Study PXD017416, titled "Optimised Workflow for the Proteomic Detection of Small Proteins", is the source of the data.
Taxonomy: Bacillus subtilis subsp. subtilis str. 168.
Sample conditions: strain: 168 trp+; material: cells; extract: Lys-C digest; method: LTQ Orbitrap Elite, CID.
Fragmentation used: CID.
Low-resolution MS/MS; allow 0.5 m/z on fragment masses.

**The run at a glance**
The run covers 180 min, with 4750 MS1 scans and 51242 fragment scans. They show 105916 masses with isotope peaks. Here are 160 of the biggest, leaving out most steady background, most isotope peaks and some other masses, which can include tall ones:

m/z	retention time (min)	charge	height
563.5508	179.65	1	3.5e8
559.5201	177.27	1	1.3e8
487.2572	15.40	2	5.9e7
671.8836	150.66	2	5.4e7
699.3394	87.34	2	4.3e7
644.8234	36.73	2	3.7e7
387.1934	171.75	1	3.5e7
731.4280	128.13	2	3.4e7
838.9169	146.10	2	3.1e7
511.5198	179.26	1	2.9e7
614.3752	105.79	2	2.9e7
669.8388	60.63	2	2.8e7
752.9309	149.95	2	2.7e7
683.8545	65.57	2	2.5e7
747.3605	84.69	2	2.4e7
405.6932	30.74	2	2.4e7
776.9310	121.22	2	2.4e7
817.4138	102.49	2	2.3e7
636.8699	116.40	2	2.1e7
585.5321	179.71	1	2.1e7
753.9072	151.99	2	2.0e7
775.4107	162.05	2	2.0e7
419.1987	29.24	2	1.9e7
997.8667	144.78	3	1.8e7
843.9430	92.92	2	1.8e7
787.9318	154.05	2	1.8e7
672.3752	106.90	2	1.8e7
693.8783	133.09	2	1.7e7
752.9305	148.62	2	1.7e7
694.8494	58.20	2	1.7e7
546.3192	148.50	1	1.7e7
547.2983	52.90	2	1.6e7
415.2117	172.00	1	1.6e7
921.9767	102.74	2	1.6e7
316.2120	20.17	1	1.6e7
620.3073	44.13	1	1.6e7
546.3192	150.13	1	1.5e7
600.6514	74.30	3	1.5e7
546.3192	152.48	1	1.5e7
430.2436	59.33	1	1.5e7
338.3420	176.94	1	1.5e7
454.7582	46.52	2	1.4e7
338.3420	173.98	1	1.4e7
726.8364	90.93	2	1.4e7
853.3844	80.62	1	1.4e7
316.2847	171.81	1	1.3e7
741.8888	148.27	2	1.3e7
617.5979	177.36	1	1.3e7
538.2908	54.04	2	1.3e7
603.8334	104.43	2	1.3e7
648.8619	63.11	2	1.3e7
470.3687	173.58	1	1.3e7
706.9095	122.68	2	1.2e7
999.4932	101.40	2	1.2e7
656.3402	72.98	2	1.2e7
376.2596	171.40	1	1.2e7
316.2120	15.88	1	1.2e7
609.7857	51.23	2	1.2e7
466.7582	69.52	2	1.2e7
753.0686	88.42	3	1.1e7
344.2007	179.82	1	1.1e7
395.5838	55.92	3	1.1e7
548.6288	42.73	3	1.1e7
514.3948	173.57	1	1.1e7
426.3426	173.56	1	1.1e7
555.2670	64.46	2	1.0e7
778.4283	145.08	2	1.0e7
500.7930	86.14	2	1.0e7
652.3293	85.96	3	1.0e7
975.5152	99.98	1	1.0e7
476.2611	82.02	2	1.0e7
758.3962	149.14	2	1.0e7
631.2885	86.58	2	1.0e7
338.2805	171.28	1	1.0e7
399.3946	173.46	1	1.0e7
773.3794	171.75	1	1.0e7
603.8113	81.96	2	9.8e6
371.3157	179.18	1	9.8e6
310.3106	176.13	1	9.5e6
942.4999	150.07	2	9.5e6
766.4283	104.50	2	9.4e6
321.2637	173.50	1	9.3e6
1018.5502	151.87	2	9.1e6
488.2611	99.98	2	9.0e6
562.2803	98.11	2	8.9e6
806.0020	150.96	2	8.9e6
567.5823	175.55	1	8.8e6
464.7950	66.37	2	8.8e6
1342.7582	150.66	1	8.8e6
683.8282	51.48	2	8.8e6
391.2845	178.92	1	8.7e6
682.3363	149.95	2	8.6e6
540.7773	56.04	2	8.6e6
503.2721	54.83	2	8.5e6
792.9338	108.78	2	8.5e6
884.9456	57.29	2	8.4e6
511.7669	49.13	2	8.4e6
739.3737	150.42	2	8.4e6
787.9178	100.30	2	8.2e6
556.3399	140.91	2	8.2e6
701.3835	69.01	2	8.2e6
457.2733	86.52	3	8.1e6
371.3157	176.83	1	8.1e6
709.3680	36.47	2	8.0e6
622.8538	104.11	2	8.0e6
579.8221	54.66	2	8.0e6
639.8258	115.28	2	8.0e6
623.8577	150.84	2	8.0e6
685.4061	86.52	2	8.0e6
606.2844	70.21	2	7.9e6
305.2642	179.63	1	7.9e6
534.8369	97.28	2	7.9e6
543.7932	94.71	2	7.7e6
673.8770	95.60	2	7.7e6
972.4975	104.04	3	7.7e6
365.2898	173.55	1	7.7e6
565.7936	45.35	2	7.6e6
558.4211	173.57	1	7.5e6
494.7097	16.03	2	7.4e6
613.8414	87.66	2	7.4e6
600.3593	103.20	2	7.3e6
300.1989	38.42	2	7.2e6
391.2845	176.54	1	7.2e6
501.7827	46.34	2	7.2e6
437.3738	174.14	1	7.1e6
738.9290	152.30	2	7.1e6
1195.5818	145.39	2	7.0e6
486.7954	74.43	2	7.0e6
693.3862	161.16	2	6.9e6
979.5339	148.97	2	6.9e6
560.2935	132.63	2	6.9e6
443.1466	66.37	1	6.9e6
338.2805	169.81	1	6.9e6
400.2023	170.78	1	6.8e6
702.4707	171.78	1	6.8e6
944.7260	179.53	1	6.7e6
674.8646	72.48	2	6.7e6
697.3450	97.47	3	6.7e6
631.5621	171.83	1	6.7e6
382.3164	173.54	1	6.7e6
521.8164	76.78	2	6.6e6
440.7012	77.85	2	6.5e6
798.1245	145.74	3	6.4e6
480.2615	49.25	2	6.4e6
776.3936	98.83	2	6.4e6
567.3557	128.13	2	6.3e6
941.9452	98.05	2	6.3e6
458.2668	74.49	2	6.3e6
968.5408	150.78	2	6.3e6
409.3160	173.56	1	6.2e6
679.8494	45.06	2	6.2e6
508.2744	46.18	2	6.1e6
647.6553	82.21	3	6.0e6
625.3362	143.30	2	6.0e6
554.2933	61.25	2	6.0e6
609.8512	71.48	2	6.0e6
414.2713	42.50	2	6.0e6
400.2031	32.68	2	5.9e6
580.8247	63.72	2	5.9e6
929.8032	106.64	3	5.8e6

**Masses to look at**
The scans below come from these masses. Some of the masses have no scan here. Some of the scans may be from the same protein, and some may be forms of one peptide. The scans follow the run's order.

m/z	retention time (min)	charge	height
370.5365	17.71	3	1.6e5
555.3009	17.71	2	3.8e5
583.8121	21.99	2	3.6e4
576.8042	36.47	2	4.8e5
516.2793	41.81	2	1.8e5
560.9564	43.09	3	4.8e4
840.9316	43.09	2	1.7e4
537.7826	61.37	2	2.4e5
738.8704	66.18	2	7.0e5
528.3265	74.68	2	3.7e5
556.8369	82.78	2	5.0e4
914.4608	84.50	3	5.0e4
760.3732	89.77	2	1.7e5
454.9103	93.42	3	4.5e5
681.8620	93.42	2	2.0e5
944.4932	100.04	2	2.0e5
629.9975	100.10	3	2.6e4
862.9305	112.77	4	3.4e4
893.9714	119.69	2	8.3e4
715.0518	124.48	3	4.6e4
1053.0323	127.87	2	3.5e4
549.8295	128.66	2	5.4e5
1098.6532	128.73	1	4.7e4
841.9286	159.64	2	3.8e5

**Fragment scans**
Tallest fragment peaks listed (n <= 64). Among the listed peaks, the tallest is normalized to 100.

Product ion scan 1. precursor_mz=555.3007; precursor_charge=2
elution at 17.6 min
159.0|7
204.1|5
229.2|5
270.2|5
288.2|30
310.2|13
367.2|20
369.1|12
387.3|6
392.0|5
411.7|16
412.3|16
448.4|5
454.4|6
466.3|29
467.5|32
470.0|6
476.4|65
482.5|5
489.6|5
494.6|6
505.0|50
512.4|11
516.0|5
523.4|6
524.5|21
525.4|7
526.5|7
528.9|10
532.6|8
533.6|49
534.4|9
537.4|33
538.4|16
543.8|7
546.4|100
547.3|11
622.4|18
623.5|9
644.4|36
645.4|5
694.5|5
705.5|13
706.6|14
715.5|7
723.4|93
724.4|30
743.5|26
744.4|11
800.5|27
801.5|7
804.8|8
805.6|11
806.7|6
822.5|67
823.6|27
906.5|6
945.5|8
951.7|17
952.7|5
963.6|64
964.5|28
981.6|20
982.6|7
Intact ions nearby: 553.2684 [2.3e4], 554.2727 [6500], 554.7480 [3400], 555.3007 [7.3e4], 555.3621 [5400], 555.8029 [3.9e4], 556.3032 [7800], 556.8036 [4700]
Peptide matches:
- TGEVTRVGYK - very strong
Protein: Large ribosomal subunit protein uL24 (rplX, P0CI78)
Explained peaks: 159.0 b2+ | 270.2 b3-H2O+ | 288.2 b3+ | 310.2 y2+ | 367.2 y3+ | 387.3 b4+ | 411.7 y7++ | 448.4 y4-H2O+ | 466.3 y4+ | 476.4 y8++ | 505.0 y9++ | 546.4 parent-H2O++ | 622.4 y5+ | 623.5 y5+ iso1 | 644.4 b6+ | 645.4 b6+ iso1 | 705.5 y6-H2O+ | 715.5 a7+ | 723.4 y6+ | 724.4 y6+ iso1 | 743.5 b7+ | 744.4 b7+ iso1 | 800.5 b8+ | 801.5 b8+ iso1 | 805.6 y7-NH3+ | 806.7 y7-NH3+ iso1 | 822.5 y7+ | 823.6 y7+ iso1 | 945.5 b9-H2O+ | 951.7 y8+ | 952.7 y8+ iso1 | 963.6 b9+ | 964.5 b9+ iso1

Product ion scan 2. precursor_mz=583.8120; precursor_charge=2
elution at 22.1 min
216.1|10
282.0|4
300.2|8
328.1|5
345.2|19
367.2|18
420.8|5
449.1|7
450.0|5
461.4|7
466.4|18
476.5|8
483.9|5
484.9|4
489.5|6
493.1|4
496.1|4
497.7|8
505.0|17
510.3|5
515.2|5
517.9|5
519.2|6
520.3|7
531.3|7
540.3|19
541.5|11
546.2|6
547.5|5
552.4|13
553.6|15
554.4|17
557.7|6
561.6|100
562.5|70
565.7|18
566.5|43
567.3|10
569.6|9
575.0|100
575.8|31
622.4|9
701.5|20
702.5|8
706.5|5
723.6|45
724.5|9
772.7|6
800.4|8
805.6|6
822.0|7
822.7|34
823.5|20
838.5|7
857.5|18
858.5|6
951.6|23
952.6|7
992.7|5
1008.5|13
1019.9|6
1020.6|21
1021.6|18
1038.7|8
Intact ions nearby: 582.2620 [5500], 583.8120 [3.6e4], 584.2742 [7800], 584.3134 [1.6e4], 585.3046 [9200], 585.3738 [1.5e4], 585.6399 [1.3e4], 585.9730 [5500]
Relative to scan 1, this peptide measures about 57.02 Da heavier. Shared peaks include that scan's y3+, y4+, y5+, y6+, y7+, y8+, y8++ and y9++. Moved by the same mass: that scan's b2+ to 216.1, b3+ to 345.2, b6+ to 701.5, b7+ to 800.4, b8+ to 857.5.
Peptide matches:
- (+57.02)-TGEVTRVGYK - moderate
Protein: Large ribosomal subunit protein uL24 (rplX, P0CI78), if the peptide is right
Explained peaks: 216.1 b2+ | 345.2 b3+ | 367.2 y3+ | 466.4 y4+ | 476.5 y8++ | 505.0 y9++ | 575.0 parent-H2O++ | 622.4 y5+ | 701.5 b6+ | 702.5 b6+ iso1 | 706.5 y6-NH3+ | 723.6 y6+ | 724.5 y6+ iso1 | 800.4 b7+ | 805.6 y7-NH3+ | 822.7 y7+ | 823.5 y7+ iso1 | 857.5 b8+ | 858.5 b8+ iso1 | 951.6 y8+ | 952.6 y8+ iso1 | 1008.5 y9+ | 1020.6 b9+

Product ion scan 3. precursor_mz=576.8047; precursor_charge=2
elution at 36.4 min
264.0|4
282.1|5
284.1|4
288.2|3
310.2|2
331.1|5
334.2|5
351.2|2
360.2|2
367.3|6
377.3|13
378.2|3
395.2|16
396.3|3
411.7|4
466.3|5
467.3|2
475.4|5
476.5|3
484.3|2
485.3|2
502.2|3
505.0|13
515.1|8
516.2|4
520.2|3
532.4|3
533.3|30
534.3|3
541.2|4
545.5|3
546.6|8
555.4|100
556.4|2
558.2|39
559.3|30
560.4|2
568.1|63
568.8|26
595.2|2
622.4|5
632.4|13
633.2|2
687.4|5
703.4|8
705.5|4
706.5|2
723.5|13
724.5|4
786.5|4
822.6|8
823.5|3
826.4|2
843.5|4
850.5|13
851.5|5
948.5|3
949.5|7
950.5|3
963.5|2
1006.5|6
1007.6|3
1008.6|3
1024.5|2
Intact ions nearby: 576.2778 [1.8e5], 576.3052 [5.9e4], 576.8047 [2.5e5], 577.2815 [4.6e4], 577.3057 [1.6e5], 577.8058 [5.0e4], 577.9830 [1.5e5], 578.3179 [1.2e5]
Compared with scan 1, this peptide measures about 43.01 Da heavier. Recurring here: scan 1's y2+, y3+, y4+, y5+, y6+, y7+ and y9++. Shifted by that mass: scan 1's b3+ to 331.1, b6+ to 687.4, b7+ to 786.5, b8+ to 843.5, b9+ to 1006.5.
Peptide matches:
- (+43.01)-TGEVTRVGYK - strong
Protein: Large ribosomal subunit protein uL24 (rplX, P0CI78)
Explained peaks: 310.2 y2+ | 331.1 b3+ | 367.3 y3+ | 466.3 y4+ | 467.3 y4+ iso1 | 505.0 y9++ | 568.1 parent-H2O++ | 568.8 parent-NH3++ | 622.4 y5+ | 687.4 b6+ | 705.5 y6-H2O+ | 723.5 y6+ | 724.5 y6+ iso1 | 786.5 b7+ | 822.6 y7+ | 823.5 y7+ iso1 | 826.4 b8-NH3+ | 843.5 b8+ | 1006.5 b9+ | 1007.6 b9+ iso1 | 1008.6 y9+

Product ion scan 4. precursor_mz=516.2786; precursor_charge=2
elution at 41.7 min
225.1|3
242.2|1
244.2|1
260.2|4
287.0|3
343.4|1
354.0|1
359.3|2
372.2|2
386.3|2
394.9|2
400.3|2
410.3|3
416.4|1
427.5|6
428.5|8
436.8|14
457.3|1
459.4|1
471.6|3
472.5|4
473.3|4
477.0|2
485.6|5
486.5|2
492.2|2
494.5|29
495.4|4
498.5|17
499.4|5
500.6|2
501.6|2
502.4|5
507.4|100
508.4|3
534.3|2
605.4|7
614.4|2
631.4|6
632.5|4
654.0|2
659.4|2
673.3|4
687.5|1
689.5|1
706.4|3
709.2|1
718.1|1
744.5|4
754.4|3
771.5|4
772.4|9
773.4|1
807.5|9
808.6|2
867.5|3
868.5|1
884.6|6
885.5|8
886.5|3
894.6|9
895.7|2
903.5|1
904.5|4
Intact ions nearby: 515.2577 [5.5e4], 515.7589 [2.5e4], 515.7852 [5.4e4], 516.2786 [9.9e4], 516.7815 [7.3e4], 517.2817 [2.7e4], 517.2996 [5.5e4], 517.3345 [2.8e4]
Peptide matches:
- HSSDFVVIK - very strong
Protein: Transcription attenuation protein MtrB (mtrB, P19466)
Explained peaks: 225.1 b2+ | 260.2 y2+ | 507.4 parent-H2O++ | 605.4 y5+ | 673.3 b6+ | 754.4 b7-H2O+ | 772.4 b7+ | 773.4 b7+ iso1 | 807.5 y7+ | 808.6 y7+ iso1 | 867.5 b8-H2O+ | 868.5 b8-H2O+ iso1 | 885.5 b8+ | 886.5 b8+ iso1 | 894.6 y8+ | 895.7 y8+ iso1

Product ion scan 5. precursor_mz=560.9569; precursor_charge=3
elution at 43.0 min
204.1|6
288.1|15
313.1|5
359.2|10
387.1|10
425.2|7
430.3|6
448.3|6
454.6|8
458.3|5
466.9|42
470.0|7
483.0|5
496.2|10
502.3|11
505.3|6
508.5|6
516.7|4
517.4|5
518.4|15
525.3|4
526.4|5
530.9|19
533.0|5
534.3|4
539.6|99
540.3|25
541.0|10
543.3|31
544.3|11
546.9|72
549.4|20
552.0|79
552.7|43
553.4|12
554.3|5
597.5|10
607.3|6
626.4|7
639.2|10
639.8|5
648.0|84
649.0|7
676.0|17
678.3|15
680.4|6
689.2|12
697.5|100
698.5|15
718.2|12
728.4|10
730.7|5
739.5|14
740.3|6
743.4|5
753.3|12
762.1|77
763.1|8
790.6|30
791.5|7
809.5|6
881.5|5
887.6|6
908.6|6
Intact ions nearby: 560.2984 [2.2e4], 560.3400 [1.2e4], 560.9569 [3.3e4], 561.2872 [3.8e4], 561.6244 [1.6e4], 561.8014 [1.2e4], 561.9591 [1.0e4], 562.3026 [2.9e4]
Against scan 1, the neutral mass is about 571.26 Da heavier. Shared peaks include scan 1's b3+, b4+ and b7+. Shifted by that mass, divided by the ion's charge: that scan's y2+ to 881.5 (y7+ here), y7++ to 697.5 (y12++ here), y8++ to 762.1 (y13++ here), y9++ to 790.6 (y14++ here).
Peptide matches:
- TGEVTRVGYK(+43.01)VEDGK - strong
Protein: Large ribosomal subunit protein uL24 (rplX, P0CI78)
Explained peaks: 204.1 y2+ | 288.1 b3+ | 387.1 b4+ | 546.9 y5+ | 597.5 y10++ | 648.0 y11++ | 697.5 y12++ | 718.2 y6+ | 739.5 b13++ | 743.4 b7+ | 762.1 y13++ | 790.6 y14++ | 881.5 y7+

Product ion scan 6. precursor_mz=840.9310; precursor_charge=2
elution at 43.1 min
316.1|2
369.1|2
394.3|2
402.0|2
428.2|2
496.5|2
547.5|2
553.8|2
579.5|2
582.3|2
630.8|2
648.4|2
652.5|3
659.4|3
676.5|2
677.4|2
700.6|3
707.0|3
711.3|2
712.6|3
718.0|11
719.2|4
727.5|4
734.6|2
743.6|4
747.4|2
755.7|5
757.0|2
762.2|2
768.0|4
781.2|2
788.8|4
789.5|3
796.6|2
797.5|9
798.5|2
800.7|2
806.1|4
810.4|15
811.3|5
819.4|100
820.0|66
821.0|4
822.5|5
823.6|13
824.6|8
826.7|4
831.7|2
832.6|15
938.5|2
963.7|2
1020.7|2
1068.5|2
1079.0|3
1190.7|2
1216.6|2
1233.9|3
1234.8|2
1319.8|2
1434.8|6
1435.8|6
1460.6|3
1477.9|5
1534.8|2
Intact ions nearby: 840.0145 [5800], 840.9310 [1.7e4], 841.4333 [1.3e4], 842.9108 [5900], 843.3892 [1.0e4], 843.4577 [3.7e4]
Peptide matches:
- TGEVTRVGYK(+43.01)VEDGK - weak
Protein: Large ribosomal subunit protein uL24 (rplX, P0CI78), if the peptide is right
Explained peaks: 547.5 y5+ | 700.6 y6-H2O+ | 743.6 b7+ | 762.2 y13++ | 800.7 b8+ | 938.5 y8+ | 963.7 b9+ | 1233.9 b11+ | 1234.8 b11+ iso1 | 1477.9 b13+ | 1534.8 b14+

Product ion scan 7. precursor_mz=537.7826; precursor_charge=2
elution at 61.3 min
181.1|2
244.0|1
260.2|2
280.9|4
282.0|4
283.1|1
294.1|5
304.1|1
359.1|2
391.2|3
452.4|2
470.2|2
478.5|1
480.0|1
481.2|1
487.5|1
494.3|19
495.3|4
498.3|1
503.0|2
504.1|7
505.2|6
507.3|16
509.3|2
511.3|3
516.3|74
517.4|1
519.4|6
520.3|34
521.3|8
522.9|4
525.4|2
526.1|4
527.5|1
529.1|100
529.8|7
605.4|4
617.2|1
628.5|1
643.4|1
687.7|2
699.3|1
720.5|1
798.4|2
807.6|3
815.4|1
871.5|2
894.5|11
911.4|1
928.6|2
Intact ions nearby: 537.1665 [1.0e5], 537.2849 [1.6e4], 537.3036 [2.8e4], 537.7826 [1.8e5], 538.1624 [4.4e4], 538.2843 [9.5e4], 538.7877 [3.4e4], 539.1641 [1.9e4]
Relative to scan 4, the neutral mass is about 43.01 Da heavier. The peaks in common include that scan's y5+, y7+ and y8+.
Peptide matches:
- (+43.01)-HSSDFVVIK - moderate
Protein: Transcription attenuation protein MtrB (mtrB, P19466), if the peptide is right
Explained peaks: 529.1 parent-H2O++ | 605.4 y5+ | 798.4 b7-NH3+ | 807.6 y7+ | 894.5 y8+

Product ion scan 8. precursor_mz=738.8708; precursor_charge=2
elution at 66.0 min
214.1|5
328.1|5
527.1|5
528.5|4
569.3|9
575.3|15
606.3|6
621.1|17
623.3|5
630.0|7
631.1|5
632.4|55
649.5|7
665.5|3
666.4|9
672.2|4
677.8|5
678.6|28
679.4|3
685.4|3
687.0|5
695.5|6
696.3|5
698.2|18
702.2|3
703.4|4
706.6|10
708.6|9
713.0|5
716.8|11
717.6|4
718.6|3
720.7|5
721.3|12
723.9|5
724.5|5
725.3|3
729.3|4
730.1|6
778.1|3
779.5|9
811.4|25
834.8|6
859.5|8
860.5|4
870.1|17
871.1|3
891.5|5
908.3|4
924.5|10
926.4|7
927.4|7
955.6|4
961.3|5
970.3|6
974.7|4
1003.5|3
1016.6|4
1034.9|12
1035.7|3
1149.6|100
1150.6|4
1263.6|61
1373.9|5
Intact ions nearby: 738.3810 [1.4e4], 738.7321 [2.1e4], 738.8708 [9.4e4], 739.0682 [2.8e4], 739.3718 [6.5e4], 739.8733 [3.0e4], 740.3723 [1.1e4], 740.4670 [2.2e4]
Peptide matches:
- NVNPQIIESYDGK - very strong
Protein: Peptidase T (pepT, P55179)
Explained peaks: 214.1 b2+ | 328.1 b3+ | 569.3 y5+ | 575.3 y10++ | 632.4 y11++ | 649.5 b6-NH3+ | 666.4 b6+ | 698.2 y6+ | 730.1 parent-H2O++ | 779.5 b7+ | 811.4 y7+ | 891.5 b8-NH3+ | 924.5 y8+ | 1149.6 y10+ | 1150.6 y10+ iso1 | 1263.6 y11+

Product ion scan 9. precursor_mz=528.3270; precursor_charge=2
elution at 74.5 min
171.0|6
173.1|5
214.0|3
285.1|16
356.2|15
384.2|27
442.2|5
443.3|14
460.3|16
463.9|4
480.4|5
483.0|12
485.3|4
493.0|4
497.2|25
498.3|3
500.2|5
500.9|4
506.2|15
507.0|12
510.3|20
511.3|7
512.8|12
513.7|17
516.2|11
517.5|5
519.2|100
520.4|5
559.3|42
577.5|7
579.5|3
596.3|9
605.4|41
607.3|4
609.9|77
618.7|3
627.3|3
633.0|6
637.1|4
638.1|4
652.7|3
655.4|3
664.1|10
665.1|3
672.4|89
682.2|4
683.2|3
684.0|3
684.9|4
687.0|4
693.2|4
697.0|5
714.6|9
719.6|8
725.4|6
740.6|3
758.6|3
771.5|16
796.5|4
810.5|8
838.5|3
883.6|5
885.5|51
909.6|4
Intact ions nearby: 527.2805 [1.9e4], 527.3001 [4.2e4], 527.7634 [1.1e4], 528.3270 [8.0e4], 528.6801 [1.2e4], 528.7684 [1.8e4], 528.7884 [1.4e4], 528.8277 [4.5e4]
Peptide matches:
- AVNVIVEIAK - very strong
Protein: Peptidase T (pepT, P55179)
Explained peaks: 171.0 b2+ | 285.1 b3+ | 356.2 a4+ | 384.2 b4+ | 442.2 y4-H2O+ | 443.3 y4-NH3+ or y8++ | 460.3 y4+ | 497.2 b5+ | 498.3 b5+ iso1 | 519.2 parent-H2O++ | 559.3 y5+ | 596.3 b6+ | 655.4 y6-NH3+ | 672.4 y6+ | 725.4 b7+ | 771.5 y7+ | 838.5 b8+ | 885.5 y8+ | 909.6 b9+

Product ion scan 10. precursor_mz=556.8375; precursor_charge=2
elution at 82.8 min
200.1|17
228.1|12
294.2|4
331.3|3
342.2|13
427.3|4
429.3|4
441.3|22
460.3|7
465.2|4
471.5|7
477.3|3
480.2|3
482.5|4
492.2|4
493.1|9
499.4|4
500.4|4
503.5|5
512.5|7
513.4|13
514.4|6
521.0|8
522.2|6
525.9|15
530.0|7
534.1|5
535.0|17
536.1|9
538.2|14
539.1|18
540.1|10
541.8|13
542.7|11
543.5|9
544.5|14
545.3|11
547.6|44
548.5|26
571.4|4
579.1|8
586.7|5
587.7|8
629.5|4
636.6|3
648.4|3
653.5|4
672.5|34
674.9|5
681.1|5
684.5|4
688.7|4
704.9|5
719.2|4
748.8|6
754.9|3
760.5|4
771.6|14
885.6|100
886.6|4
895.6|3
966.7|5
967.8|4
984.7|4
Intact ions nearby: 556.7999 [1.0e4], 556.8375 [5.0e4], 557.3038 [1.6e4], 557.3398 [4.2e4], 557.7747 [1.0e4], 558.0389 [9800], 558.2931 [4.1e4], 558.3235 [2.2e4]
Compared with scan 9, the neutral mass is about 57.02 Da heavier. The peaks in common include that scan's y4+, y6+, y7+ and y8+. Moved by the same mass: that scan's b2+ to 228.1, b3+ to 342.2, b4+ to 441.3, b6+ to 653.5, b8+ to 895.6.
Peptide matches:
- (+57.02)-AVNVIVEIAK - strong
Protein: Peptidase T (pepT, P55179)
Explained peaks: 200.1 a2+ or y2-H2O+ | 228.1 b2+ | 331.3 y3+ | 342.2 b3+ | 441.3 b4+ | 460.3 y4+ | 493.1 y9++ | 547.6 parent-H2O++ | 653.5 b6+ | 672.5 y6+ | 771.6 y7+ | 885.6 y8+ | 886.6 y8+ iso1 | 895.6 b8+ | 984.7 y9+

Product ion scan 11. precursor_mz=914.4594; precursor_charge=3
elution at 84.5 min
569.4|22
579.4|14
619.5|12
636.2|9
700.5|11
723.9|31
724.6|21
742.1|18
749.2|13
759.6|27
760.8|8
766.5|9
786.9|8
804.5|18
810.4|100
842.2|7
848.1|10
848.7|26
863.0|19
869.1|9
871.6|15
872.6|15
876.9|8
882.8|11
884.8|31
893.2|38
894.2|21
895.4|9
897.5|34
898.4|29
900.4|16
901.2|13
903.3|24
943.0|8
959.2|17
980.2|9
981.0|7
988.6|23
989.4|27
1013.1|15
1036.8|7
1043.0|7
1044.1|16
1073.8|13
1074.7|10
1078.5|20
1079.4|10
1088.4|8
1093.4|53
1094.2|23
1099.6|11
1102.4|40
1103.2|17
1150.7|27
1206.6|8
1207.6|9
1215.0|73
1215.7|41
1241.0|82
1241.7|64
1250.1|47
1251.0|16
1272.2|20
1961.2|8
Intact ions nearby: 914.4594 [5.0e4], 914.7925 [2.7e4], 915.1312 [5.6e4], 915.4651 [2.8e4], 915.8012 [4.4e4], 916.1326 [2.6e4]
Peptide matches:
- QANPQGGISNQEAPIHVSNVMPLDPK - strong
Protein: Large ribosomal subunit protein uL24 (rplX, P0CI78)
Explained peaks: 569.4 y5+ | 579.4 b6-NH3+ | 636.2 b7-NH3+ | 700.5 y6+ | 723.9 y13++ | 759.6 y14++ | 766.5 b8+ | 810.4 y23+++ | 842.2 y24-H2O+++ | 848.1 y24+++ | 871.6 b17++ | 895.4 y8-H2O+ | 988.6 y18++ | 1073.8 y20++ | 1099.6 y10+ | 1102.4 y21++ | 1206.6 b12-H2O+ | 1207.6 b12-NH3+ | 1215.0 y23++ | 1241.0 b24-H2O++ or b24-NH3++ | 1250.1 b24++

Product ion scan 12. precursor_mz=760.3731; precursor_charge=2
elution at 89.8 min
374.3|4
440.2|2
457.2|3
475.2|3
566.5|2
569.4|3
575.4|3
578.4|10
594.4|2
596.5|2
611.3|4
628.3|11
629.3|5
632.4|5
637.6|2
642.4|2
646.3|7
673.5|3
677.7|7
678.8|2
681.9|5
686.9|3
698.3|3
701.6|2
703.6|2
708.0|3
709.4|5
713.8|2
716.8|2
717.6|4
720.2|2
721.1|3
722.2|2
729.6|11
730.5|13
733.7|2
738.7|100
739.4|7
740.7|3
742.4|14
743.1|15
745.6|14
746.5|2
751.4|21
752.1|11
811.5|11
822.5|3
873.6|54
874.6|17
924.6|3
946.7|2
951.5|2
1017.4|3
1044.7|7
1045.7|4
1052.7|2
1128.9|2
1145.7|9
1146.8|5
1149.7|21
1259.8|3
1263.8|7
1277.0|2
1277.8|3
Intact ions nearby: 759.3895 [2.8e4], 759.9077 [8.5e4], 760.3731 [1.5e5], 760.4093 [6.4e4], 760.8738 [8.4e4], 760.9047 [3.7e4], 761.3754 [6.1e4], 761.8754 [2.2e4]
Against scan 8, the neutral mass is about 43.00 Da heavier. Shared peaks include that scan's y5+, y6+, y7+, y8+, y10+, y11+ and y11++. Shifted by that mass: scan 8's b6+ to 709.4, b7+ to 822.5.
Peptide matches:
- (+43.01)-NVNPQIIESYDGK - strong
Protein: Peptidase T (pepT, P55179)
Explained peaks: 569.4 y5+ | 578.4 b5-H2O+ | 596.5 b5+ | 632.4 y11++ | 698.3 y6+ | 709.4 b6+ | 751.4 parent-H2O++ | 811.5 y7+ | 822.5 b7+ | 924.6 y8+ | 951.5 b8+ | 1052.7 y9+ | 1149.7 y10+ | 1263.8 y11+

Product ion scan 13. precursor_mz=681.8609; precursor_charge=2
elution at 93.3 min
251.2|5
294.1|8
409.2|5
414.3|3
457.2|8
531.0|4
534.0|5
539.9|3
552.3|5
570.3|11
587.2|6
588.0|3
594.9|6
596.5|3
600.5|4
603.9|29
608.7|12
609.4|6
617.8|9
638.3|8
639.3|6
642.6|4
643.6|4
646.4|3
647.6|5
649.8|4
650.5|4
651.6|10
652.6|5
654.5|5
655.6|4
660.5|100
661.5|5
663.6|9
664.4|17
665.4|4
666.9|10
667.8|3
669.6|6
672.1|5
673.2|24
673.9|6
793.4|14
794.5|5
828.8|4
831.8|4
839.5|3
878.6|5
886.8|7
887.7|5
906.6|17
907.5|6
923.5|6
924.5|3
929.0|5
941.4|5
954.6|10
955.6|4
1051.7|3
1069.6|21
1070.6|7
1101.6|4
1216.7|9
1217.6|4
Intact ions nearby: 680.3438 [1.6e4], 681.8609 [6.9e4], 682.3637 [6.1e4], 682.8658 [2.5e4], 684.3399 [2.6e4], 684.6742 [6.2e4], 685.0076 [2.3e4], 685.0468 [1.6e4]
Peptide matches:
- (+43.01)-LHYIIRDFDK - strong
Protein: Peptidase T (pepT, P55179)
Explained peaks: 294.1 b2+ | 409.2 y3+ | 457.2 b3+ | 552.3 b4-H2O+ | 570.3 b4+ | 603.9 y9++ | 608.7 b9++ | 793.4 y6+ | 794.5 y6+ iso1 | 839.5 b6+ | 906.6 y7+ | 907.5 y7+ iso1 | 954.6 b7+ | 955.6 b7+ iso1 | 1069.6 y8+ | 1070.6 y8+ iso1 | 1101.6 b8+ | 1216.7 b9+ | 1217.6 b9+ iso1

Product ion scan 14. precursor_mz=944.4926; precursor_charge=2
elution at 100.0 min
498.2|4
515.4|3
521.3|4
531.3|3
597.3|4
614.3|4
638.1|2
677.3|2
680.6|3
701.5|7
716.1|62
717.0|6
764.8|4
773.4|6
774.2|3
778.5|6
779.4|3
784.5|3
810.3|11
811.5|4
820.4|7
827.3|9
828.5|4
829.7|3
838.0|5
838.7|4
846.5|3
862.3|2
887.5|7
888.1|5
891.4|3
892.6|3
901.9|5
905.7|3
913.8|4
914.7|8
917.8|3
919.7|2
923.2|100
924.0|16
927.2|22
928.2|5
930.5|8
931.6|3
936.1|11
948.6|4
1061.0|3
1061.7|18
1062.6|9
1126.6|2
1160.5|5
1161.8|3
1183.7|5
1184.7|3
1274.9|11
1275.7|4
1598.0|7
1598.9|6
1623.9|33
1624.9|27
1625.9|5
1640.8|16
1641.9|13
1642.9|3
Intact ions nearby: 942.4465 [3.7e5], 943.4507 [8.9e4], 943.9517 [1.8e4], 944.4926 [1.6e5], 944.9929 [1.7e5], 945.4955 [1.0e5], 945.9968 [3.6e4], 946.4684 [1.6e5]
Peptide matches:
- (+43.01)-AVEDGVNVIGLTRGTDTK - strong
Protein: Transcription attenuation protein MtrB (mtrB, P19466)
Explained peaks: 515.4 b5+ | 521.3 y5+ | 614.3 b6+ | 638.1 y12++ | 716.1 y14++ | 778.5 y7+ | 779.4 y7+ iso1 | 810.3 b8-NH3+ | 811.5 b8-NH3+ iso1 | 827.3 b8+ | 828.5 b8+ iso1 | 891.4 y8+ | 930.5 y9-H2O+ | 948.6 y9+ | 1061.7 y10+ | 1062.6 y10+ iso1 | 1274.9 y12+ | 1275.7 y12+ iso1 | 1623.9 b16-NH3+ | 1624.9 b16-NH3+ iso1 | 1640.8 b16+ | 1641.9 b16+ iso1

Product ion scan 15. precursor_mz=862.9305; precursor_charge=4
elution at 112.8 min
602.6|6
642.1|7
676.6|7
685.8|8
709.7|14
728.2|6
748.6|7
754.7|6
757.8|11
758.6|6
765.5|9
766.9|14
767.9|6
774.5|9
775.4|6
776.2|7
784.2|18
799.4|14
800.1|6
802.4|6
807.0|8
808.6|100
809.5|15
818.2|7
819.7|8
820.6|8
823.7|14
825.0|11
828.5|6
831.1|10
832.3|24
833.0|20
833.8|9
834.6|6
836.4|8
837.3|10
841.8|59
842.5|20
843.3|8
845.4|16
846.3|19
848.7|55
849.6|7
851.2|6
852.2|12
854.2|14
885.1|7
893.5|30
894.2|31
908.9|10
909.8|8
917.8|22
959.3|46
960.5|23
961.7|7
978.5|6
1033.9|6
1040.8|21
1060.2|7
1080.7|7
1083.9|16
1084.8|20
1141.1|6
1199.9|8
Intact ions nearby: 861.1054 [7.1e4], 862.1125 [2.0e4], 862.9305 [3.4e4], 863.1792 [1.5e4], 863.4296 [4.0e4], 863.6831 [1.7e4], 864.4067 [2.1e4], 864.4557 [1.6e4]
Peptide matches:
- ISPIRGGTDGSQLSYMGLPTPNIFTGGENFHGK - strong
Protein: Peptidase T (pepT, P55179)
Explained peaks: 765.5 b8-NH3+ | 766.9 b15++ | 808.6 y15++ | 845.4 y8+ | 893.5 y17++ | 959.3 y18++ | 1040.8 y19++ | 1083.9 y20++ or y31+++

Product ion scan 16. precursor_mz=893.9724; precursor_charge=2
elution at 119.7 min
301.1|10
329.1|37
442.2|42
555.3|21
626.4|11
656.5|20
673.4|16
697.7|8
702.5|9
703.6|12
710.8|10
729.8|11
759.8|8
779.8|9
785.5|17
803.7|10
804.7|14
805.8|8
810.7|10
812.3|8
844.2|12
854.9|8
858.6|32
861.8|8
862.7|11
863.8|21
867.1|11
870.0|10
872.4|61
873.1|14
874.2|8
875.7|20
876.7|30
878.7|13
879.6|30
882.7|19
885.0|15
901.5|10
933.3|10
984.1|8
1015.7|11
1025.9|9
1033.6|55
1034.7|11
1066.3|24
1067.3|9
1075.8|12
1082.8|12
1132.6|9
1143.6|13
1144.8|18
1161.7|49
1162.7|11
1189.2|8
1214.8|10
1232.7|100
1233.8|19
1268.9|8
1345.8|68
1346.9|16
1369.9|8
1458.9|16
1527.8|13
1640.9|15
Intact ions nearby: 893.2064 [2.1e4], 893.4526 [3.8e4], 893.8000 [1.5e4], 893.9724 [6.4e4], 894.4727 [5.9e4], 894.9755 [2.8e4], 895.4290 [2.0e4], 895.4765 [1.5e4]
Peptide matches:
- (+43.01)-GEVIIAQFTEHTSAIK - strong
Protein: Transcription attenuation protein MtrB (mtrB, P19466)
Explained peaks: 301.1 a3+ | 329.1 b3+ | 442.2 b4+ | 555.3 b5+ | 626.4 b6+ | 656.5 y6+ | 673.4 y12++ | 779.8 y14++ | 785.5 y7+ | 812.3 b15-H2O++ | 844.2 y15++ | 885.0 parent-H2O++ | 901.5 b8+ | 1033.6 y9+ | 1034.7 y9+ iso1 | 1143.6 y10-H2O+ | 1161.7 y10+ | 1162.7 y10+ iso1 | 1232.7 y11+ | 1233.8 y11+ iso1 | 1345.8 y12+ | 1346.9 y12+ iso1 | 1369.9 b12+ | 1458.9 y13+ | 1527.8 b14+ | 1640.9 b15+

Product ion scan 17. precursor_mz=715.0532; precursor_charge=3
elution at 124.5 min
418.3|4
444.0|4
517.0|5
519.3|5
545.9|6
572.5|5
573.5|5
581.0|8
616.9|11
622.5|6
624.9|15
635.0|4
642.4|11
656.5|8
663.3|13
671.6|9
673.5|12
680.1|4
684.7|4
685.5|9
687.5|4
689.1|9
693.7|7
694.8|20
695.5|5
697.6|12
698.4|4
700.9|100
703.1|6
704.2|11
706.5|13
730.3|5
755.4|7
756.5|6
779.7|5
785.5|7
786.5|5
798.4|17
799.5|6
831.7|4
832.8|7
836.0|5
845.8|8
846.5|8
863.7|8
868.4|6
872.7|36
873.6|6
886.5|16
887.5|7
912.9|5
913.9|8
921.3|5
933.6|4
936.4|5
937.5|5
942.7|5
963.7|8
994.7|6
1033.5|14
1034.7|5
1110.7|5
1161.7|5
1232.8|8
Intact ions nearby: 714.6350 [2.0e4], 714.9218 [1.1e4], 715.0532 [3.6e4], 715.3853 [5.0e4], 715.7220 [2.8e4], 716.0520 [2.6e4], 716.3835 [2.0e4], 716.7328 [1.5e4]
Relative to scan 16, this peptide measures about 356.21 Da heavier. The peaks in common include that scan's y6+, y7+, y9+, y10+, y11+, y12++ and y14++. Moved by the same mass: that scan's b3+ to 685.5 (b6+ here), b4+ to 798.4 (b7+ here).
Peptide matches:
- (+43.01)-LDKGEVIIAQFTEHTSAIK - moderate
Protein: Transcription attenuation protein MtrB (mtrB, P19466), if the peptide is right
Explained peaks: 418.3 y4+ | 519.3 y5+ | 616.9 y11++ | 624.9 y17+++ | 656.5 y6+ | 663.3 y18+++ | 673.5 y12++ | 680.1 b12++ | 685.5 b6+ | 779.7 y14++ | 785.5 y7+ | 798.4 b7+ | 799.5 b7+ iso1 | 872.7 y16++ | 886.5 y8+ | 887.5 y8+ iso1 | 942.7 b17++ | 1033.5 y9+ | 1034.7 y9+ iso1 | 1110.7 b10+ | 1161.7 y10+ | 1232.8 y11+

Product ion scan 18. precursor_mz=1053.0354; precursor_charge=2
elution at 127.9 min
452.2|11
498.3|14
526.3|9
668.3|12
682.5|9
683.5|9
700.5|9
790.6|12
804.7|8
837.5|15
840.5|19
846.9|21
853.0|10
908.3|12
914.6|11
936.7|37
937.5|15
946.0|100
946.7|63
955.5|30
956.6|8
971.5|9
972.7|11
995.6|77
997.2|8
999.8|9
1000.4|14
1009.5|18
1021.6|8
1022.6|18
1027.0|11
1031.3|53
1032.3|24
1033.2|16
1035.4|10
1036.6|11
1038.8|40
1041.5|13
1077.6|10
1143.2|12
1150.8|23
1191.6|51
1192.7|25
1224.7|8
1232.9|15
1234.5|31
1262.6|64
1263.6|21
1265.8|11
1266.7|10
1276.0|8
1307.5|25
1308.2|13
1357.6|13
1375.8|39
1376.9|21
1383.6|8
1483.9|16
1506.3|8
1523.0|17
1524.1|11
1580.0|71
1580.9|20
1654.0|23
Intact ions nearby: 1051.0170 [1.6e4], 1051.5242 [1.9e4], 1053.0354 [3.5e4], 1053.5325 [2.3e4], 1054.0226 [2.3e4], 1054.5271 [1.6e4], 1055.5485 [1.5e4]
Peptide matches:
- DVPTIGFLAHVDTATDFTGK - very strong
Protein: Peptidase T (pepT, P55179)
Explained peaks: 452.2 y4+ | 526.3 b5+ | 668.3 y6+ | 790.6 y15++ | 840.5 y8+ | 846.9 y16++ | 914.6 b9+ | 946.0 y18++ | 955.5 y9+ | 956.6 y9+ iso1 | 995.6 y19++ | 1036.6 y10-H2O+ | 1150.8 b11+ | 1191.6 y11+ | 1192.7 y11+ iso1 | 1262.6 y12+ | 1263.6 y12+ iso1 | 1265.8 b12+ | 1266.7 b12+ iso1 | 1375.8 y13+ | 1376.9 y13+ iso1 | 1523.0 y14+ | 1524.1 y14+ iso1 | 1580.0 y15+ | 1580.9 y15+ iso1 | 1654.0 b16+

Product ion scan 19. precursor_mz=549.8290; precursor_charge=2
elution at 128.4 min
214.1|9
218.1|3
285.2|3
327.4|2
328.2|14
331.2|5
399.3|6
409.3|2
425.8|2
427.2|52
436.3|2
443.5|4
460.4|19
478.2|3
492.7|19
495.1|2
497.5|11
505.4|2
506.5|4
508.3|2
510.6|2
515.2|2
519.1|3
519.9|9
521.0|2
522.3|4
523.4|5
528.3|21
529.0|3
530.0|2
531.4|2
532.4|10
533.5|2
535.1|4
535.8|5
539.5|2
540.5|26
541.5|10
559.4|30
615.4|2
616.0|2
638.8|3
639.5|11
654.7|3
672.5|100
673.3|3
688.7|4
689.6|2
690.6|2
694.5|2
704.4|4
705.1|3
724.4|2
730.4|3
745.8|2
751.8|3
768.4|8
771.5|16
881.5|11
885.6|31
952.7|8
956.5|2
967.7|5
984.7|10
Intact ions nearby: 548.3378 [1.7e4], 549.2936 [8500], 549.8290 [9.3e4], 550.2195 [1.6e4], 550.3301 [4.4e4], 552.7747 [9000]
Compared with scan 10, this peptide measures about 14.02 Da lighter. Shared peaks include that scan's y3+, y4+, y6+, y7+, y8+, y9+ and y9++. Shifted by that mass: that scan's b2+ to 214.1, b3+ to 328.2, b4+ to 427.2, b6+ to 639.5, b8+ to 881.5.
Peptide matches:
- (+43.01)-AVNVIVEIAK - strong
Protein: Peptidase T (pepT, P55179)
Explained peaks: 214.1 b2+ | 218.1 y2+ | 328.2 b3+ | 331.2 y3+ | 399.3 a4+ | 427.2 b4+ | 460.4 y4+ | 492.7 y9++ | 522.3 b5-H2O+ | 523.4 b5-NH3+ | 559.4 y5+ | 639.5 b6+ | 672.5 y6+ | 673.3 y6+ iso1 | 768.4 b7+ | 771.5 y7+ | 881.5 b8+ | 885.6 y8+ | 952.7 b9+ | 967.7 y9-NH3+ | 984.7 y9+

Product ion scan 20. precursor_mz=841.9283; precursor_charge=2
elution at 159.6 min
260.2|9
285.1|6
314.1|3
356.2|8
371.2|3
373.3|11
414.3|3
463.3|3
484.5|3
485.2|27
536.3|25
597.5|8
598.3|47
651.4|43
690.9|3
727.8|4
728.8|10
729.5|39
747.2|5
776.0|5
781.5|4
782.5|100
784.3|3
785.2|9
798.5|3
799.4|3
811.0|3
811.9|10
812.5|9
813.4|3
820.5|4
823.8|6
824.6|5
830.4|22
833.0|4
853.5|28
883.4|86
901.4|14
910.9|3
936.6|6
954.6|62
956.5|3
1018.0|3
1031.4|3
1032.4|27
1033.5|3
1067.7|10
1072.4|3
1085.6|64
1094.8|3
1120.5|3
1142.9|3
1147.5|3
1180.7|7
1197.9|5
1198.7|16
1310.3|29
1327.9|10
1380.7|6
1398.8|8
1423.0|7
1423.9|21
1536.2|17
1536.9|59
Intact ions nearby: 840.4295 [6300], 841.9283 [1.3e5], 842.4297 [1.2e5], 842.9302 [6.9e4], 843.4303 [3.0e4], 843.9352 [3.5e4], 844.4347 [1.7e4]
Peptide matches:
- (+43.01)-AGIAEIMTAMDYLIK - strong
Protein: Peptidase T (pepT, P55179)
Explained peaks: 260.2 y2+ | 285.1 b3+ | 356.2 b4+ | 373.3 y3+ | 485.2 b5+ | 536.3 y4+ | 598.3 b6+ | 651.4 y5+ | 729.5 b7+ | 782.5 y6+ | 785.2 y14++ | 812.5 b8-H2O+ | 813.4 b8-H2O+ iso1 | 830.4 b8+ | 833.0 parent-H2O++ | 853.5 y7+ | 883.4 b9-H2O+ | 901.4 b9+ | 936.6 y8-H2O+ | 954.6 y8+ | 1032.4 b10+ | 1033.5 b10+ iso1 | 1067.7 y9-H2O+ | 1085.6 y9+ | 1147.5 b11+ | 1180.7 y10-H2O+ | 1198.7 y10+ | 1327.9 y11+ | 1380.7 y12-H2O+ | 1398.8 y12+ | 1423.9 b13+ | 1536.9 b14+

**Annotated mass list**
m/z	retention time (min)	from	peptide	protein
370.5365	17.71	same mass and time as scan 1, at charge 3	TGEVTRVGYK	rplX
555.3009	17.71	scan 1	TGEVTRVGYK	rplX
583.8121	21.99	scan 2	(+57.02)-TGEVTRVGYK (uncertain)	rplX, if the peptide is right
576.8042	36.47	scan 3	(+43.01)-TGEVTRVGYK	rplX
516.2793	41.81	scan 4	HSSDFVVIK	mtrB
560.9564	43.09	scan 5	TGEVTRVGYK(+43.01)VEDGK	rplX
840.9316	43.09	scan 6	TGEVTRVGYK(+43.01)VEDGK (only a guess)	rplX, if the peptide is right
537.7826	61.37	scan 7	(+43.01)-HSSDFVVIK (uncertain)	mtrB, if the peptide is right
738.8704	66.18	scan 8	NVNPQIIESYDGK	pepT
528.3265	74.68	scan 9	AVNVIVEIAK	pepT
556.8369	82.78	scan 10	(+57.02)-AVNVIVEIAK	pepT
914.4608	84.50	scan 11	QANPQGGISNQEAPIHVSNVMPLDPK	rplX
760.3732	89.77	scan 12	(+43.01)-NVNPQIIESYDGK	pepT
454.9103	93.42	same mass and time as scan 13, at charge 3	(+43.01)-LHYIIRDFDK	pepT
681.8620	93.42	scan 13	(+43.01)-LHYIIRDFDK	pepT
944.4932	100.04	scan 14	(+43.01)-AVEDGVNVIGLTRGTDTK	mtrB
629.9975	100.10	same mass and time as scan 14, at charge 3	(+43.01)-AVEDGVNVIGLTRGTDTK	mtrB
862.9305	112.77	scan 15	ISPIRGGTDGSQLSYMGLPTPNIFTGGENFHGK	pepT
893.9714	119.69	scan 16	(+43.01)-GEVIIAQFTEHTSAIK	mtrB
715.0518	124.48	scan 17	(+43.01)-LDKGEVIIAQFTEHTSAIK (uncertain)	mtrB, if the peptide is right
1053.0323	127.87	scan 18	DVPTIGFLAHVDTATDFTGK	pepT
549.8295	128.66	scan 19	(+43.01)-AVNVIVEIAK	pepT
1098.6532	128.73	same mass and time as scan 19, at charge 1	(+43.01)-AVNVIVEIAK	pepT
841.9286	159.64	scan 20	(+43.01)-AGIAEIMTAMDYLIK	pepT

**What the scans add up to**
- Scans 1, 3, 5 and 11: 3 peptides of Large ribosomal subunit protein uL24 (rplX, P0CI78). These scans cover residues 49-89 of its 103 residues. Scans 2 and 6 may belong here too.
- Scans 4, 14 and 16: 3 peptides of Transcription attenuation protein MtrB (mtrB, P19466). These scans cover residues 5-31 and 41-56 of its 75 residues. Scans 7 and 17 may belong here too.
- Scans 8, 9, 10, 12, 13, 15, 18, 19 and 20: 6 peptides of Peptidase T (pepT, P55179). These scans cover residues 70-102, 145-159, 278-287, 351-383 and 395-404 of its 410 residues.